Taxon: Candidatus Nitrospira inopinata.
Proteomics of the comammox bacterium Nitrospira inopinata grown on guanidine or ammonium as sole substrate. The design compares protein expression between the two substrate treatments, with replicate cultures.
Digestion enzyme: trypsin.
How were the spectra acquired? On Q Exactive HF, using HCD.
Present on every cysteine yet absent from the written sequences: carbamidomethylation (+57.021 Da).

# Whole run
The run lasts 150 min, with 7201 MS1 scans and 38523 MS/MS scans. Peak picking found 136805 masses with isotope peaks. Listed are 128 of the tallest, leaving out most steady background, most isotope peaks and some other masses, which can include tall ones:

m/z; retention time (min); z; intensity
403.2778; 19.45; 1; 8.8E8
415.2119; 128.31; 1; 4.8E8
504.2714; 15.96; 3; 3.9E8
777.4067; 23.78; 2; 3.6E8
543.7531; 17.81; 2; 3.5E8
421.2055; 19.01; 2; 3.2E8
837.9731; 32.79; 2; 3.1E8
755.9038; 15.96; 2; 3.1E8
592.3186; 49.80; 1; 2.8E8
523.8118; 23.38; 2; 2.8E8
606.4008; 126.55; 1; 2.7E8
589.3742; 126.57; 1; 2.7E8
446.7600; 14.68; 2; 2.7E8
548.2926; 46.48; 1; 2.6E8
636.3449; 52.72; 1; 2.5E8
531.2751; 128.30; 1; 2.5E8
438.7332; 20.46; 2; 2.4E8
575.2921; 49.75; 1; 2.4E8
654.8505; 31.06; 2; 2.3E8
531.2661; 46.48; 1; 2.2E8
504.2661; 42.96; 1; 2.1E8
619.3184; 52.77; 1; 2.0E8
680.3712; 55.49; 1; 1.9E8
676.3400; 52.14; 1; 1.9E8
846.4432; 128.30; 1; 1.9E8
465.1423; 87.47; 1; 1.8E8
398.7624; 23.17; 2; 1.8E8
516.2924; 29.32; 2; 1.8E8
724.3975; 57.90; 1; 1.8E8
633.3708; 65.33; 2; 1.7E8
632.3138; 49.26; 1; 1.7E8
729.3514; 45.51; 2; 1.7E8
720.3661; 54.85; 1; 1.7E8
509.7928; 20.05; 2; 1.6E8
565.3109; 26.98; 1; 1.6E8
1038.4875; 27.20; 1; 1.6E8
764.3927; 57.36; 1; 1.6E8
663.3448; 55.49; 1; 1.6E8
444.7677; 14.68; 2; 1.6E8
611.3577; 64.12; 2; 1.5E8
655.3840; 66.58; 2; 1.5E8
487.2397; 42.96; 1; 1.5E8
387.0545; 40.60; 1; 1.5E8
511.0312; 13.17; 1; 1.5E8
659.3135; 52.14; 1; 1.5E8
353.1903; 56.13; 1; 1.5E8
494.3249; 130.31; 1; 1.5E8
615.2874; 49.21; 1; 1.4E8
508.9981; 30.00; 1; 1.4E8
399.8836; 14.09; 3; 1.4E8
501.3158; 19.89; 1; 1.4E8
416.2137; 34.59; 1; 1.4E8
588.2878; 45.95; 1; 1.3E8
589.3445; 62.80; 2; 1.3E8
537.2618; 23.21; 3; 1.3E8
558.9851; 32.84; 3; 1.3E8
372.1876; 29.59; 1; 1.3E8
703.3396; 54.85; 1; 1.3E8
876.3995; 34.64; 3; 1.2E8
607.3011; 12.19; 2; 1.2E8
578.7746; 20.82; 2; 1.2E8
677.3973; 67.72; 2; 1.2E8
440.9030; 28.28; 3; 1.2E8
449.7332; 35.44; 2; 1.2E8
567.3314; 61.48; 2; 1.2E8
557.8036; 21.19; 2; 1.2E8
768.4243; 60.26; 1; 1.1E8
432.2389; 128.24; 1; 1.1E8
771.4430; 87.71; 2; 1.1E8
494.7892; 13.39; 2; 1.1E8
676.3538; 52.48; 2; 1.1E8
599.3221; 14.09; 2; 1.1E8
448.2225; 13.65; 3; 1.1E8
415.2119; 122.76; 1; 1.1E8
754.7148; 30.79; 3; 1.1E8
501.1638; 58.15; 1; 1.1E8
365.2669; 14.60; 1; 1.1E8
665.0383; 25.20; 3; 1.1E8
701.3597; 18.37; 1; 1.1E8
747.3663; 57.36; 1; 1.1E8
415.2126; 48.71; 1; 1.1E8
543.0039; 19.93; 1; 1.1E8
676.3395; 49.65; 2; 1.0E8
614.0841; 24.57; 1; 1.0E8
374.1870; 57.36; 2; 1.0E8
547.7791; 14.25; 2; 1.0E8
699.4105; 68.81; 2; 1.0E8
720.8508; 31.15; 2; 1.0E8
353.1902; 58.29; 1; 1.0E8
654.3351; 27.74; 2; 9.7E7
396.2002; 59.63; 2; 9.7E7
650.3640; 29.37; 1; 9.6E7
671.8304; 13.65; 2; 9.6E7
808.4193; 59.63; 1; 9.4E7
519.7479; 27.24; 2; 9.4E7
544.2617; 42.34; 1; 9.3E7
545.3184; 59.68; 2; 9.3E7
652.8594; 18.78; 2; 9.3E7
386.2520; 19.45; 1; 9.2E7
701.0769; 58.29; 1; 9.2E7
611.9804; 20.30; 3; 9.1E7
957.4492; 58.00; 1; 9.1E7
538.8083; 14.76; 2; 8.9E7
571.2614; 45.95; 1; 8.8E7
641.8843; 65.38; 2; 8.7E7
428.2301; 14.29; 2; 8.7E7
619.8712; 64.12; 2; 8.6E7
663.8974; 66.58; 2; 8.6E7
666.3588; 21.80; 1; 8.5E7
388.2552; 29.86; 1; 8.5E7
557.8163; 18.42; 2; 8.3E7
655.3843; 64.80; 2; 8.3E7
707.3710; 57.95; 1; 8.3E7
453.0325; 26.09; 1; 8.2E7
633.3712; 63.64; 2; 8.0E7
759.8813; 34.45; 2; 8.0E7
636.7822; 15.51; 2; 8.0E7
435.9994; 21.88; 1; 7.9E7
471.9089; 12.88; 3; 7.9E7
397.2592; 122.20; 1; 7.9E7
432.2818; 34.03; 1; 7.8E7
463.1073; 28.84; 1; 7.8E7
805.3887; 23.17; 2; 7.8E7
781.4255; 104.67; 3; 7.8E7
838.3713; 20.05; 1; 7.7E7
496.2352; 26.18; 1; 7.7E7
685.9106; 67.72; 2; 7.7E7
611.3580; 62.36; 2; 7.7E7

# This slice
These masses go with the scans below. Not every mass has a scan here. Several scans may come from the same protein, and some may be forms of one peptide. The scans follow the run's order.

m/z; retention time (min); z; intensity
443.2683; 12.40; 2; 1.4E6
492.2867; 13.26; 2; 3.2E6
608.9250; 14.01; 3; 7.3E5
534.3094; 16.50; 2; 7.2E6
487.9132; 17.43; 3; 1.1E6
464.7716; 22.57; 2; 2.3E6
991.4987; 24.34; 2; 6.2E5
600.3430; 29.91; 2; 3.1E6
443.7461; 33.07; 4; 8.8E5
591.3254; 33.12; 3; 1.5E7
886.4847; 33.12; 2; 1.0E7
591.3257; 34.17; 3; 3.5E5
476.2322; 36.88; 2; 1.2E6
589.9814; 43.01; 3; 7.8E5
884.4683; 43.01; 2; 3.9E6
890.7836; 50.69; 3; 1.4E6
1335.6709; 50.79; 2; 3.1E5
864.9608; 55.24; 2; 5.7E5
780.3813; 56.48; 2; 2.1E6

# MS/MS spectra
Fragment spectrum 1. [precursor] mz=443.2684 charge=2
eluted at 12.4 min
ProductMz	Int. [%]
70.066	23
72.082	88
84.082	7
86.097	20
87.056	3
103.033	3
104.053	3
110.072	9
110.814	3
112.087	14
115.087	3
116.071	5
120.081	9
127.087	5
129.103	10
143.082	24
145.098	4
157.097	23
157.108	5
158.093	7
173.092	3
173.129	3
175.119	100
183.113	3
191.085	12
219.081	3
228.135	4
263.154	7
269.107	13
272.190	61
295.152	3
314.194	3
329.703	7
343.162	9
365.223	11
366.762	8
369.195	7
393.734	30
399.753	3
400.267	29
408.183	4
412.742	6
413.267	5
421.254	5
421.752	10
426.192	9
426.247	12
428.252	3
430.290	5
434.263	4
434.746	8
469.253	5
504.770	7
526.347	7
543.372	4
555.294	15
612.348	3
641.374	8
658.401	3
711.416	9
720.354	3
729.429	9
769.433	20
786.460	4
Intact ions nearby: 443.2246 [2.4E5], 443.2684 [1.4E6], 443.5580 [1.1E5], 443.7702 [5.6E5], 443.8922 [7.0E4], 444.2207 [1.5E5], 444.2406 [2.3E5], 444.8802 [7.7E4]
Leading candidate: VGADIVRR
Match confidence: secure
Could also be: none
Peaks accounted for: immonium V 72.082; immonium L/I 86.097; immonium R-NH3 112.087; a2 129.103; b2 157.097; y1-H2O 157.108; y1-NH3 158.093; y1 175.119; b3 228.135; y4²⁺ 272.190; y2-NH3 314.194; y5²⁺ 329.703; b4 343.162; y6²⁺ 365.223; y7²⁺ 393.734; y3-NH3 413.267; y3 430.290; prec-H2O²⁺ 434.263; y4-NH3 526.347; y4 543.372; y5-NH3 641.374; y5 658.401; b7 711.416; y7-NH3 769.433; y7 786.460

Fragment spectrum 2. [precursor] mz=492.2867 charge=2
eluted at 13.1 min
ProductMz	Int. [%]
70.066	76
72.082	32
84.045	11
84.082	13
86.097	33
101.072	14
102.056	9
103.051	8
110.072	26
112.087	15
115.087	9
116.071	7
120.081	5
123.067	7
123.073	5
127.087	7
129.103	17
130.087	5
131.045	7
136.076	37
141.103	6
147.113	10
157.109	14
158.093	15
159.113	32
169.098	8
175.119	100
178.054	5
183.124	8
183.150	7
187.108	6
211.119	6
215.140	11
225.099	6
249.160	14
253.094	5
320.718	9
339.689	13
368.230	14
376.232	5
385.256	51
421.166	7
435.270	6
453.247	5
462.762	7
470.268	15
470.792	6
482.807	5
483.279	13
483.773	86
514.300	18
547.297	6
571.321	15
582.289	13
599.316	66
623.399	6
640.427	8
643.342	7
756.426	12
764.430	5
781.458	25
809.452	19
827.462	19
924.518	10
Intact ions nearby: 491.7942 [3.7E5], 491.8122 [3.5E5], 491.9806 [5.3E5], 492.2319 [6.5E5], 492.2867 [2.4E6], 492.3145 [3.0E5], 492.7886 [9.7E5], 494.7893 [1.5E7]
Leading candidate: RALEEPIR
Match confidence: secure
Could also be: none
Peaks accounted for: immonium P 70.066; immonium E-H2O 84.045; immonium L/I 86.097; immonium E 102.056; immonium R-NH3 112.087; y1-H2O 157.109; y1-NH3 158.093; y1 175.119; b2-NH3 211.119; y3-NH3 368.230; y3 385.256; b4-NH3 453.247; b4 470.268; prec-H2O²⁺ 483.279; prec-NH3²⁺ 483.773; y4 514.300; a5 571.321; b5-NH3 582.289; b5 599.316; y5 643.342; y6 756.426; a7 781.458; b7 809.452; y7 827.462

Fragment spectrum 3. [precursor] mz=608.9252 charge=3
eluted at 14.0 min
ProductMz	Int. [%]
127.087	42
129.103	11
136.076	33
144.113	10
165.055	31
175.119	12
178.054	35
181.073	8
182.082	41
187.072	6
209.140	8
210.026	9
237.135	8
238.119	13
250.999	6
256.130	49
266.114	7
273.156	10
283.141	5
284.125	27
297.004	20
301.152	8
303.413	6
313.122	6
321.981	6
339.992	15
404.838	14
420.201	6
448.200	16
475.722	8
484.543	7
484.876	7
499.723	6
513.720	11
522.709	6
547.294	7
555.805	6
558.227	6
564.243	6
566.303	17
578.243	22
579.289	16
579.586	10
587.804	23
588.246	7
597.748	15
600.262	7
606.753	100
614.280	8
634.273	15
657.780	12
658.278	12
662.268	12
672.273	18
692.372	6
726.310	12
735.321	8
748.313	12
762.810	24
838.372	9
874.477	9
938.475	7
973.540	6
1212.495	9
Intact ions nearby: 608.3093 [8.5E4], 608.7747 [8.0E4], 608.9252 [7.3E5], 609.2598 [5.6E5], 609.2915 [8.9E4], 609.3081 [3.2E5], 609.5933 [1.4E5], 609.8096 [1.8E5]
Leading candidate: (+43.01)-KEPAGGHGHSHGMEGMY
Match confidence: outside chance
Could also be: K(+43.01)EPAGGHGHSHGMEGMY [outside chance]
Fragments explained for the first candidate: immonium Y 136.076; a1 144.113; y1 182.082; a2 273.156; b2-H2O 283.141; b2-NH3 284.125; b2 301.152; y2 313.122; b15-NH3²⁺ 748.313; y15²⁺ 762.810

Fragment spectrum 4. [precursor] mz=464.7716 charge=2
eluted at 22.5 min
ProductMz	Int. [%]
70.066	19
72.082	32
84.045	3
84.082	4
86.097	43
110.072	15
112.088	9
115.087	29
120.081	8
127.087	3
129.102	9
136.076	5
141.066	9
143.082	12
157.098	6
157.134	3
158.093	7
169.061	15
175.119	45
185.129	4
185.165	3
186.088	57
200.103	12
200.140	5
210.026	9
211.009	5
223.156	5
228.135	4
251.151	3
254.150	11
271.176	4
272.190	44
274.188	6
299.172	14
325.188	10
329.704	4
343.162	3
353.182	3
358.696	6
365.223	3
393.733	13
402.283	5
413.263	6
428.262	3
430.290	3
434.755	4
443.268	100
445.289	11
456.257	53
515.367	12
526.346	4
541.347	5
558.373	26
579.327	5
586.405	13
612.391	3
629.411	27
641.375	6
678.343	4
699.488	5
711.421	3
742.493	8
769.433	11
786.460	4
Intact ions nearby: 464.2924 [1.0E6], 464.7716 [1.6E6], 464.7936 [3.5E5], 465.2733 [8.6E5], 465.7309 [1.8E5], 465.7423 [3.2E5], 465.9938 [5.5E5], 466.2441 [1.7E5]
Relative to scan 1, this peptide measures about 43.01 Da heavier. Shared peaks include that scan's y1, y3, y4²⁺, y5²⁺, y6²⁺, y7 and y7²⁺. Shifted by that mass: that scan's b2 to 200.103.
Leading candidate: (+43.01)-VGADIVRR
Match confidence: probable
Could also be: none
Peaks accounted for: immonium V 72.082; immonium L/I 86.097; immonium R-NH3 112.088; a1 115.087; b1 143.082; y1-NH3 158.093; y1 175.119; b2 200.103; y4²⁺ 272.190; y5²⁺ 329.704; y6²⁺ 365.223; y7²⁺ 393.733; y3-NH3 413.263; y3 430.290; prec-NH3²⁺ 456.257; y4-NH3 526.346; y5-NH3 641.375; y6-H2O 711.421; y7-NH3 769.433; y7 786.460

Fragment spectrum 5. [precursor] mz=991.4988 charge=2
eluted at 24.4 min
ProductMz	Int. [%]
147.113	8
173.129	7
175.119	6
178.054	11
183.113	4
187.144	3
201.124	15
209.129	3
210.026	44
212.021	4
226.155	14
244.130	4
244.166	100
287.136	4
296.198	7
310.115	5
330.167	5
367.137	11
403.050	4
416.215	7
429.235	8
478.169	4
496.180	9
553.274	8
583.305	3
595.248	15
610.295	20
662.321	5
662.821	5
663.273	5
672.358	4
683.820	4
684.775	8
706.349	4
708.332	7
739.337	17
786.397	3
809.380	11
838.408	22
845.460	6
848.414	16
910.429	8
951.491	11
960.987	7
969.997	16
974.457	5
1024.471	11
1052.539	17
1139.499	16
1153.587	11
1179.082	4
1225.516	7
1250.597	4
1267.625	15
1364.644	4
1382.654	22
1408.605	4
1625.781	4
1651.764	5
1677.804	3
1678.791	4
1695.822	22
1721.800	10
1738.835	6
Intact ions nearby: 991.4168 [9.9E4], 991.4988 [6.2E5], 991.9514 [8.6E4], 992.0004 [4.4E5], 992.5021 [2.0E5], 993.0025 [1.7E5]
Leading candidate: VTIDK(+43.01)DNTTIVEGHGDPK
Match confidence: probable
Could also be: none
Peaks accounted for: y1 147.113; a2 173.129; b2-H2O 183.113; b2 201.124; y2-H2O 226.155; y2 244.166; internal-DK(+43.01) 287.136; b3-H2O 296.198; internal-HGD 310.115; internal-TID 330.167; internal-GHGD 367.137; y4 416.215; b4 429.235; y5 553.274; b5-NH3 583.305; y6 610.295; y7 739.337; y8 838.408; y9 951.491; y10 1052.539; y11 1153.587; y12-NH3 1250.597; y12 1267.625; y13-H2O 1364.644; y13 1382.654; y15-NH3 1651.764; b16-NH3 1721.800; b16 1738.835

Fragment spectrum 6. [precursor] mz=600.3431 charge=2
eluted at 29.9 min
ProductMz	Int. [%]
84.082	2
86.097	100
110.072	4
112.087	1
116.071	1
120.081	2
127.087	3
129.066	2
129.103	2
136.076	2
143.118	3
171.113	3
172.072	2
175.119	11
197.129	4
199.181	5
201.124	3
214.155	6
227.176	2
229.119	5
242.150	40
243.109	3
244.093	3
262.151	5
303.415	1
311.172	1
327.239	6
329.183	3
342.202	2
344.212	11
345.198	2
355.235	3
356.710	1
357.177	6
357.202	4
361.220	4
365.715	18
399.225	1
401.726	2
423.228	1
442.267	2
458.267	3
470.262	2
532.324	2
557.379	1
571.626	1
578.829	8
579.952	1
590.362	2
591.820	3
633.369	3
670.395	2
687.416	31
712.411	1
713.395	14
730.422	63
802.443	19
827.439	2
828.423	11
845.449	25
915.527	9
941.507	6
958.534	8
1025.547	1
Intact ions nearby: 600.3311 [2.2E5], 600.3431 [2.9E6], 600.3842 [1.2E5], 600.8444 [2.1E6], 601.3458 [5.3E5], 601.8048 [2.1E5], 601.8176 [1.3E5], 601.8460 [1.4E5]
Leading candidate: AGIIDPTK(+43.01)VSR
Match confidence: probable
Could also be: none
Peaks accounted for: immonium L/I 86.097; immonium R-NH3 112.087; b2 129.066; internal-GI-CO 143.118; internal-GI 171.113; y1 175.119; internal-II-CO 199.181; internal-ID-CO 201.124; a3 214.155; internal-II 227.176; internal-ID 229.119; b3 242.150; y2 262.151; a4 327.239; internal-IID 342.202; b4 355.235; y6-H2O²⁺ 356.710; y6-NH3²⁺ 357.202; y3 361.220; y6²⁺ 365.715; internal-GIID 399.225; y7²⁺ 423.228; a5 442.267; b5 470.262; y4 532.324; y5 633.369; y6-H2O 712.411; y6-NH3 713.395; y6 730.422; y7-H2O 827.439; y7-NH3 828.423; y7 845.449; y8-NH3 941.507; y8 958.534

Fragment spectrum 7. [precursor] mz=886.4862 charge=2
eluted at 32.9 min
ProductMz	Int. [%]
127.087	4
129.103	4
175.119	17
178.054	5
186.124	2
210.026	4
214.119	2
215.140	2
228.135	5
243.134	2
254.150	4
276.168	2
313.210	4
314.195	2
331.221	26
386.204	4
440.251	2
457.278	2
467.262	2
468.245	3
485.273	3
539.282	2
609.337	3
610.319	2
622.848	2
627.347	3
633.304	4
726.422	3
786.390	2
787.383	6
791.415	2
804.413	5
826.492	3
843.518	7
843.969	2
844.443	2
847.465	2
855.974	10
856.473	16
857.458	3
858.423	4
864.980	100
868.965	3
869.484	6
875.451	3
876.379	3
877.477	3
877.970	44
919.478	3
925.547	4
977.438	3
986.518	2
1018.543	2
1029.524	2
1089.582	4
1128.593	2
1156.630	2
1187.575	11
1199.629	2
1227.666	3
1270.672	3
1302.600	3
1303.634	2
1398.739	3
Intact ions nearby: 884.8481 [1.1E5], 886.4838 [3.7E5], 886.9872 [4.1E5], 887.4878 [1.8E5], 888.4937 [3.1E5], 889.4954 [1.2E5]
Leading candidate: GTLNVAAVK(+43.01)APGFGDRR
Match confidence: probable
Could also be: none
Peaks accounted for: y1 175.119; b3-H2O 254.150; y2-H2O 313.210; y2-NH3 314.195; y2 331.221; b4 386.204; a5 457.278; b5-H2O 467.262; b5-NH3 468.245; b5 485.273; b6-NH3 539.282; b7-H2O 609.337; b7-NH3 610.319; b7 627.347; b8 726.422; y7-NH3 787.383; y7 804.413; y8-NH3 858.423; y8 875.451; prec-H2O²⁺ 877.477; prec-NH3²⁺ 877.970; y9-NH3 1029.524; y10-NH3 1128.593; y11-NH3 1199.629; y12-NH3 1270.672

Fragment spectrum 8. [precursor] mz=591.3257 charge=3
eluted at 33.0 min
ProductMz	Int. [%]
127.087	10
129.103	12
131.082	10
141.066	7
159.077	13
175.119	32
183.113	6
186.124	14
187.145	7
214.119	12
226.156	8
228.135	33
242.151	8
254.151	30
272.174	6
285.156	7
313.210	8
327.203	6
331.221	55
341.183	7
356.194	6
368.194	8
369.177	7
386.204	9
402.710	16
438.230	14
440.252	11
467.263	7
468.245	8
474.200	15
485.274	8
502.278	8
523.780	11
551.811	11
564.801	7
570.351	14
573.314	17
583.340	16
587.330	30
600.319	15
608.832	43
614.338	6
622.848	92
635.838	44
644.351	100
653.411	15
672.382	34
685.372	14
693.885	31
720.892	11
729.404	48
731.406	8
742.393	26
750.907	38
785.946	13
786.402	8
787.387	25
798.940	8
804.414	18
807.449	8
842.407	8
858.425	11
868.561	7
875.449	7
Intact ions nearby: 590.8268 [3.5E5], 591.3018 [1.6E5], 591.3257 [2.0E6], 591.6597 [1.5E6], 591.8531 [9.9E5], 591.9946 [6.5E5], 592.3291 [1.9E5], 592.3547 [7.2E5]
Same neutral mass as scan 7, in a different charge state and at about the same time. The peaks in common include scan 7's b4, b5, y1, y2, y7 and y8.
Leading candidate: GTLNVAAVK(+43.01)APGFGDRR
Match confidence: probable
Could also be: none
Peaks accounted for: a2 131.082; b2-H2O 141.066; b2 159.077; y1 175.119; internal-NV-CO 186.124; internal-NV 214.119; internal-LN 228.135; internal-VAA 242.151; b3-H2O 254.151; internal-NVA 285.156; y2-H2O 313.210; internal-LNV 327.203; y2 331.221; internal-NVAA 356.194; b4-H2O 368.194; b4-NH3 369.177; b4 386.204; y7²⁺ 402.710; y8²⁺ 438.230; b5-H2O 467.263; b5-NH3 468.245; internal-PGFGD 474.200; b5 485.274; y9²⁺ 523.780; y10-NH3²⁺ 564.801; y10²⁺ 573.314; y11-NH3²⁺ 600.319; y11²⁺ 608.832; y12-NH3²⁺ 635.838; y12²⁺ 644.351; y13-NH3²⁺ 685.372; y13²⁺ 693.885; y14-NH3²⁺ 742.393; y14²⁺ 750.907; y7-H2O 786.402; y7-NH3 787.387; y15-NH3²⁺ 798.940; y7 804.414; y15²⁺ 807.449; y8-NH3 858.425; y8 875.449

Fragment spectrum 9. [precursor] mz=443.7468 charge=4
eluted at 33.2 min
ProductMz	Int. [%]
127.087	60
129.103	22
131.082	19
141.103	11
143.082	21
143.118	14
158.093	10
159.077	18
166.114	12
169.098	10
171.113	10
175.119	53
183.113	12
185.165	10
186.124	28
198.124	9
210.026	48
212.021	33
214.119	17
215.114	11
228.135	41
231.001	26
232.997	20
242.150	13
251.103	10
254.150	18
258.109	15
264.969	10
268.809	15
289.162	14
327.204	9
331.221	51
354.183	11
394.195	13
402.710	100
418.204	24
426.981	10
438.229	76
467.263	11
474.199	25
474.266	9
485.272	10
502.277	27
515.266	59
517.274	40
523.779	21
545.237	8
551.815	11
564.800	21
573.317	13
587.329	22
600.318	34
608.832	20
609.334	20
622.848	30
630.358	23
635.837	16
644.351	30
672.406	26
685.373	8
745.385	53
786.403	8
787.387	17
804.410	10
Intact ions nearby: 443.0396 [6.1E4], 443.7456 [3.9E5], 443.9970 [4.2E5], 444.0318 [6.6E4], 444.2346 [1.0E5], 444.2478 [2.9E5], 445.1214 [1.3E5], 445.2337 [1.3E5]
The same neutral mass as scan 7, in a different charge state and at about the same time. Recurring here: that scan's b5, y1, y2 and y7.
Leading candidate: GTLNVAAVK(+43.01)APGFGDRR
Match confidence: probable
Could also be: none
Peaks accounted for: a2 131.082; internal-AP-CO 141.103; internal-AA 143.082; internal-VA-CO 143.118; y1-NH3 158.093; b2 159.077; y2²⁺ 166.114; internal-AP 169.098; internal-VA 171.113; y1 175.119; internal-NV-CO 186.124; internal-NV 214.119; y3-NH3²⁺ 215.114; internal-LN 228.135; internal-VAA 242.150; b3-H2O 254.150; y7³⁺ 268.809; internal-LNV 327.204; y2 331.221; y6²⁺ 354.183; y7-NH3²⁺ 394.195; y7²⁺ 402.710; y8²⁺ 438.229; b5-H2O 467.263; internal-PGFGD 474.199; b5 485.272; y9-NH3²⁺ 515.266; y9²⁺ 523.779; y10-NH3²⁺ 564.800; y10²⁺ 573.317; y11-NH3²⁺ 600.318; y11²⁺ 608.832; b7-H2O 609.334; y12-NH3²⁺ 635.837; y12²⁺ 644.351; y13-NH3²⁺ 685.373; y7-H2O 786.403; y7-NH3 787.387; y7 804.410

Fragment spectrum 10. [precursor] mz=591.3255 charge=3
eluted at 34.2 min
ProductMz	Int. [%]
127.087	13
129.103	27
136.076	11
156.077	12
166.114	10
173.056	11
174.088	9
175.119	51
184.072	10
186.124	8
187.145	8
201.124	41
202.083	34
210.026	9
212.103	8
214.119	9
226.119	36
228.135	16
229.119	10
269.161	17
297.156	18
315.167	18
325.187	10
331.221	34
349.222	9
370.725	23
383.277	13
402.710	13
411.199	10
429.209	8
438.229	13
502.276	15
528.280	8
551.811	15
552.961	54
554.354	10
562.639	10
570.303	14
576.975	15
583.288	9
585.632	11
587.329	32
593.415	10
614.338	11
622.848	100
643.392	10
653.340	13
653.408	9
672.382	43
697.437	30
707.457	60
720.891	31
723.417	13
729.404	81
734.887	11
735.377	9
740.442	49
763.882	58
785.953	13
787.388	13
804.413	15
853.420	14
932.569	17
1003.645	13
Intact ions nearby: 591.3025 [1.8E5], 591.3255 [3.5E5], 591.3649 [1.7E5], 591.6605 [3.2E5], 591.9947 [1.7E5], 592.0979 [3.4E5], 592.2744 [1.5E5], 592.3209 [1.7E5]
Same precursor as scan 8. A modification may sit on another residue here, which would move the fragments between the two sites. Recurring here: that scan's y1, y2, y7, y7²⁺ and y8²⁺.
Leading candidate: (+43.01)-GTLNVAAVKAPGFGDRR
Match confidence: favoured
Could also be: none
Peaks accounted for: y2²⁺ 166.114; internal-GD 173.056; a2 174.088; y1 175.119; b2-H2O 184.072; internal-NV-CO 186.124; b2 202.083; internal-NV 214.119; internal-APG 226.119; internal-LN 228.135; b3-H2O 297.156; b3 315.167; y2 331.221; y7²⁺ 402.710; b4-H2O 411.199; b4 429.209; y8²⁺ 438.229; y9²⁺ 502.276; b5 528.280; y10²⁺ 551.811; y11²⁺ 587.329; y12-NH3²⁺ 614.338; y12²⁺ 622.848; y13²⁺ 672.382; y14-NH3²⁺ 720.891; y14²⁺ 729.404; y15²⁺ 785.953; y7-NH3 787.388; y7 804.413

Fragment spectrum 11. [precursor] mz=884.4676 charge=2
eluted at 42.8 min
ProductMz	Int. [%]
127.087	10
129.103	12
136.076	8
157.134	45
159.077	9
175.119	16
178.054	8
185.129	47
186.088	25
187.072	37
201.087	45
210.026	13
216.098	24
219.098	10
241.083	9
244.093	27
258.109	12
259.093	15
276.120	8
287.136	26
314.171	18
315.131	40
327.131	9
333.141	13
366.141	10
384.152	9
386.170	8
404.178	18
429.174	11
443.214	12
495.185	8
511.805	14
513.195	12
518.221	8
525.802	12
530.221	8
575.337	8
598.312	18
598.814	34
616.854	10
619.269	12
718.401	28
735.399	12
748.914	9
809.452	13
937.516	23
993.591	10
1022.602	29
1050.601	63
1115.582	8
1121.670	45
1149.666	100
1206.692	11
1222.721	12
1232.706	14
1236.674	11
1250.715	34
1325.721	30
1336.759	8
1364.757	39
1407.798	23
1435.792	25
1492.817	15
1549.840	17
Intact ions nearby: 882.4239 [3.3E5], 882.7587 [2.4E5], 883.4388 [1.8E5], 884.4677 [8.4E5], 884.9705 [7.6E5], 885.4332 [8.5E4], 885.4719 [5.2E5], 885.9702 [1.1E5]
Leading candidate: ALEEPIRQIVTNAGGEA
Match confidence: secure
Could also be: none
Peaks accounted for: a2 157.134; internal-GE-CO 159.077; b2 185.129; internal-NA 186.088; internal-GE 187.072; y2-H2O 201.087; internal-TN 216.098; y2 219.098; internal-EE-H2O 241.083; internal-GGE 244.093; y3-H2O 258.109; internal-EE 259.093; y3 276.120; internal-TNA 287.136; b3 314.171; y4-H2O 315.131; y4 333.141; y5-H2O 386.170; y5 404.178; b4 443.214; y6 518.221; b9²⁺ 525.802; b10²⁺ 575.337; b11-H2O²⁺ 616.854; y7 619.269; b13²⁺ 718.401; b7 809.452; b8 937.516; a9 1022.602; b9 1050.601; y11 1115.582; a10 1121.670; b10 1149.666; a11 1222.721; b11-H2O 1232.706; b11 1250.715; y13 1325.721; a12 1336.759; b12 1364.757; a13 1407.798; b13 1435.792; b14 1492.817; b15 1549.840

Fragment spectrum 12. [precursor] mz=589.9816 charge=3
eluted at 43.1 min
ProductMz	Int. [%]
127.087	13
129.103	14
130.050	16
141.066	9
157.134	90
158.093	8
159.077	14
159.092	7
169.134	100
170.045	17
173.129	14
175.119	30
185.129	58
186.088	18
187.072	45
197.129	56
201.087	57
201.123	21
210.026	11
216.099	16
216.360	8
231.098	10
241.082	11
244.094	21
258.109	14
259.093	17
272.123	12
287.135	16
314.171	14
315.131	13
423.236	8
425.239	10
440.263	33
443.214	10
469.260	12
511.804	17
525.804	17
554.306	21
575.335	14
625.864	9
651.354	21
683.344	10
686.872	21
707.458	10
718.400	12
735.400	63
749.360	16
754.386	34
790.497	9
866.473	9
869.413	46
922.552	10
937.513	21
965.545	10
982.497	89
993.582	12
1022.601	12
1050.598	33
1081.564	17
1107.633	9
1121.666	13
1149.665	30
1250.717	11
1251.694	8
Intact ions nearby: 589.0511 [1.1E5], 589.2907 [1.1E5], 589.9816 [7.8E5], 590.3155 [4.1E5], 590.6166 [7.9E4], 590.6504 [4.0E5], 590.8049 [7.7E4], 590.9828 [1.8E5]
Same neutral mass as scan 11, in a different charge state and at about the same time. The peaks in common include scan 11's b4, b8, b9, b9²⁺, b10, b10²⁺, b11 and b13²⁺.
Leading candidate: ALEEPIRQIVTNAGGEA
Match confidence: secure
Could also be: none
Peaks accounted for: a2 157.134; b2 185.129; internal-AGG 186.088; y2-H2O 201.087; internal-GGE 244.094; y3-H2O 258.109; internal-TNA 287.135; b3 314.171; y4-H2O 315.131; b4 443.214; b8²⁺ 469.260; b9²⁺ 525.804; b10²⁺ 575.335; b11²⁺ 625.864; internal-PIRQIV 707.458; b13²⁺ 718.400; b8 937.513; a9 1022.601; b9 1050.598; a10 1121.666; b10 1149.665; b11 1250.717

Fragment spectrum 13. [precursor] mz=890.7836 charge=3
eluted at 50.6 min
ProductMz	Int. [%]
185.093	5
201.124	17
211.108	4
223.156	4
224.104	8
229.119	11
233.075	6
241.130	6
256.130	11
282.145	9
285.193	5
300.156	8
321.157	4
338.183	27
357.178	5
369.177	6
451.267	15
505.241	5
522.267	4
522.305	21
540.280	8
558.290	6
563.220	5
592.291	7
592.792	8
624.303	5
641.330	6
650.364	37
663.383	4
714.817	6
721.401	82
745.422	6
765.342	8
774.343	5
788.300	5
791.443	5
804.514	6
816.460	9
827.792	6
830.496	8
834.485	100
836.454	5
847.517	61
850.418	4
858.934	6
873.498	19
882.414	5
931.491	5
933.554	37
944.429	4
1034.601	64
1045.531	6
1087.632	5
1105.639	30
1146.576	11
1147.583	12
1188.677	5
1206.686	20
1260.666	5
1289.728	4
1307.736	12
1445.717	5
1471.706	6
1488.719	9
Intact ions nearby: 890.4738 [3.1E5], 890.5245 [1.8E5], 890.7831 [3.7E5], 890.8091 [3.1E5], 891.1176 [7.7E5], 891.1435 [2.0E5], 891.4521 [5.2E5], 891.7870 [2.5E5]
Leading candidate: EVASK(+43.01)TSDTAGDGTTTATVLAQAIYR
Match confidence: probable
Could also be: none
Peaks accounted for: a2 201.124; b2-H2O 211.108; b2 229.119; b3-H2O 282.145; b3 300.156; y2-NH3 321.157; y2 338.183; b4-H2O 369.177; y3 451.267; y4 522.305; b5-H2O 540.280; b5 558.290; b6-H2O 641.330; y5 650.364; y6 721.401; b16-H2O²⁺ 774.343; y7 834.485; y8 933.554; b9-H2O 944.429; y9 1034.601; y10-H2O 1087.632; y10 1105.639; y11-H2O 1188.677; y11 1206.686; y12-H2O 1289.728; y12 1307.736

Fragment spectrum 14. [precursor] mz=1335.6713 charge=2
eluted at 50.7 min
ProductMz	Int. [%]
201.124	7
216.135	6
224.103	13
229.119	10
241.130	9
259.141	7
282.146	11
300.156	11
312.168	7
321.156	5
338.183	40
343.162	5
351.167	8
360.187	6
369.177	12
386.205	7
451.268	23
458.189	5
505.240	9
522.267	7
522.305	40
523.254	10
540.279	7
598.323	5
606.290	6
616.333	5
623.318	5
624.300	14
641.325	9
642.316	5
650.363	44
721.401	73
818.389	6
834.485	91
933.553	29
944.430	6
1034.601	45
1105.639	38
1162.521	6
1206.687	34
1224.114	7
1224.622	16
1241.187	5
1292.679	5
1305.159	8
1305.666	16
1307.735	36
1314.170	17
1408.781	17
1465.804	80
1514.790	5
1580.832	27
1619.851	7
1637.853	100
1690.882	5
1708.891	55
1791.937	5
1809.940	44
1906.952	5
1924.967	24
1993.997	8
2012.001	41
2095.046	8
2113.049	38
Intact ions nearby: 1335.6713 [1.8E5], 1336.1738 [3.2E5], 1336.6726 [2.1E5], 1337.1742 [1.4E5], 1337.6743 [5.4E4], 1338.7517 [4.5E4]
Same neutral mass as scan 13, at another charge and at about the same time. The peaks in common include that scan's y5, y6, y7, y8, y9, y10, y11 and y12.
Leading candidate: EVASK(+43.01)TSDTAGDGTTTATVLAQAIYR
Match confidence: probable
Could also be: none
Peaks accounted for: a2 201.124; b2 229.119; internal-SK(+43.01)-H2O 241.130; internal-SK(+43.01) 259.141; b3-H2O 282.146; b3 300.156; y2-NH3 321.156; y2 338.183; internal-SK(+43.01)T 360.187; b4-H2O 369.177; y3 451.268; y4 522.305; b5-H2O 540.279; b6-H2O 641.325; b6-NH3 642.316; y5 650.363; y6 721.401; y7 834.485; y8 933.553; b9-H2O 944.430; y9 1034.601; y10 1105.639; y11 1206.687; y12 1307.735; y13 1408.781; y14 1465.804; y15 1580.832; y16-H2O 1619.851; y16 1637.853; y17-H2O 1690.882; y17 1708.891; y18-H2O 1791.937; y18 1809.940; y19-H2O 1906.952; y19 1924.967; y20-H2O 1993.997; y20 2012.001; y21-H2O 2095.046; y21 2113.049

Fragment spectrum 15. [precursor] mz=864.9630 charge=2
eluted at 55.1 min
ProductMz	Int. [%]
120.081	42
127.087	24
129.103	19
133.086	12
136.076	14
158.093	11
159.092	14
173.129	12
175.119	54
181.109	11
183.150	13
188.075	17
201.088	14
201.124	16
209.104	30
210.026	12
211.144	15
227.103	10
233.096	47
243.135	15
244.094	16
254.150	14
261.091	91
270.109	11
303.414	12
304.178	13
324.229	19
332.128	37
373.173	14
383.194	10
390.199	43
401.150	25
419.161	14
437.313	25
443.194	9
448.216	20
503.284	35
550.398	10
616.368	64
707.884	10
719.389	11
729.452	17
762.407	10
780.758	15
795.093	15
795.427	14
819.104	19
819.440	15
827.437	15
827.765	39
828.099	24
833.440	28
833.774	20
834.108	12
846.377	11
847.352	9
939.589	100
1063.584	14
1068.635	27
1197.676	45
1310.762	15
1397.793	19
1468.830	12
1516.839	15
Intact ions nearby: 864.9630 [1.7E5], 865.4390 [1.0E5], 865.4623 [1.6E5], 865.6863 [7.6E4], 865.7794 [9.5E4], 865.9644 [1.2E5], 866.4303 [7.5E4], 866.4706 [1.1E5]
Leading candidate: MEASLEEPLILINEK
Match confidence: secure
Could also be: none
Peaks accounted for: y1-H2O 129.103; internal-SL-CO 173.129; internal-PL-CO 183.150; internal-EA 201.088; internal-SL 201.124; internal-PL 211.144; internal-EP 227.103; a2 233.096; internal-LE 243.135; internal-NE 244.094; b2 261.091; internal-PLI 324.229; b3 332.128; y3-NH3 373.173; y3 390.199; b4-H2O 401.150; b4 419.161; internal-PLIL 437.313; y4 503.284; internal-PLILI 550.398; y5 616.368; y6 729.452; y8 939.589; y9 1068.635; y10 1197.676; y11 1310.762; y12 1397.793; y13 1468.830

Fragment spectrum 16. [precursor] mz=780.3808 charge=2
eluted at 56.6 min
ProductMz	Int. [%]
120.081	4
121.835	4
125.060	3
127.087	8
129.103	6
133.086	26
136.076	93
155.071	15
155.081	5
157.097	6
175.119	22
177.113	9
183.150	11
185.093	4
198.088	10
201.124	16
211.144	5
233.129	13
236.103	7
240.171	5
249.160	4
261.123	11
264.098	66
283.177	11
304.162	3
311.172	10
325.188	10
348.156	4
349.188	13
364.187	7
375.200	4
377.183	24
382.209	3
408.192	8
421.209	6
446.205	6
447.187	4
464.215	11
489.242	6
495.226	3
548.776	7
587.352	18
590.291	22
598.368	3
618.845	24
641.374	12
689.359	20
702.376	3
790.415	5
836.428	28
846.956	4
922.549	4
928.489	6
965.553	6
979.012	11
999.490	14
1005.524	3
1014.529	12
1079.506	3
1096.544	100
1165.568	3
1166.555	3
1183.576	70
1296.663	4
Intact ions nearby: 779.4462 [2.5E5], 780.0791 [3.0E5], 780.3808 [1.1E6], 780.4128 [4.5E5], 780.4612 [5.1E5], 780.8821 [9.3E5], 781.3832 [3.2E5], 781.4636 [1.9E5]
Leading candidate: (+43.01)-GYISPYFVTNAER
Match confidence: probable
Could also be: none
Peaks accounted for: immonium F 120.081; immonium Y 136.076; internal-SP-CO 157.097; y1 175.119; internal-SP 185.093; internal-IS 201.124; internal-PY-CO 233.129; a2 236.103; internal-PY 261.123; b2 264.098; y2 304.162; internal-SPY 348.156; a3 349.188; internal-YIS 364.187; y3 375.200; b3 377.183; internal-PYF 408.192; b4-H2O 446.205; b4 464.215; y4 489.242; internal-SPYF 495.226; y9²⁺ 548.776; y5 590.291; y6 689.359; y7 836.428; y8 999.490; y9 1096.544; y10-H2O 1165.568; y10-NH3 1166.555; y10 1183.576; y11 1296.663

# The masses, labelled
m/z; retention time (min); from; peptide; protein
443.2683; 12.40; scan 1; VGADIVRR; groEL
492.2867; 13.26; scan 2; RALEEPIR; groEL
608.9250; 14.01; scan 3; (+43.01)-KEPAGGHGHSHGMEGMY (only a guess); groEL, if the peptide is right
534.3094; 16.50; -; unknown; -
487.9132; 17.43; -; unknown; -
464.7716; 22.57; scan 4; (+43.01)-VGADIVRR; groEL
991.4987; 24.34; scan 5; VTIDK(+43.01)DNTTIVEGHGDPK; groEL
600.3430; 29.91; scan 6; AGIIDPTK(+43.01)VSR; groEL
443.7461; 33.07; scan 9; GTLNVAAVK(+43.01)APGFGDRR; groEL
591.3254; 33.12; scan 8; GTLNVAAVK(+43.01)APGFGDRR; groEL
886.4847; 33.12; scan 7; GTLNVAAVK(+43.01)APGFGDRR; groEL
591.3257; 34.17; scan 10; (+43.01)-GTLNVAAVKAPGFGDRR (uncertain); groEL, if the peptide is right
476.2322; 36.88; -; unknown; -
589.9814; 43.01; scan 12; ALEEPIRQIVTNAGGEA; groEL
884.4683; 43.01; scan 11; ALEEPIRQIVTNAGGEA; groEL
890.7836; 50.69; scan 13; EVASK(+43.01)TSDTAGDGTTTATVLAQAIYR; groEL
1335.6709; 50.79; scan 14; EVASK(+43.01)TSDTAGDGTTTATVLAQAIYR; groEL
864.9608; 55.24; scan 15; MEASLEEPLILINEK; groEL
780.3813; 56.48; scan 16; (+43.01)-GYISPYFVTNAER; groEL

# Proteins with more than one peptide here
- Scans 1, 2, 4, 5, 6, 7, 8, 9, 11, 12, 13, 14, 15 and 16: 9 peptides of Chaperonin GroEL (groEL, A0A0S4KTZ1, Candidatus Nitrospira). These scans cover residues 75-100, 197-224, 268-284, 322-339, 437-461 and 491-501 of its 545 residues. Scans 3 and 10 may belong here too.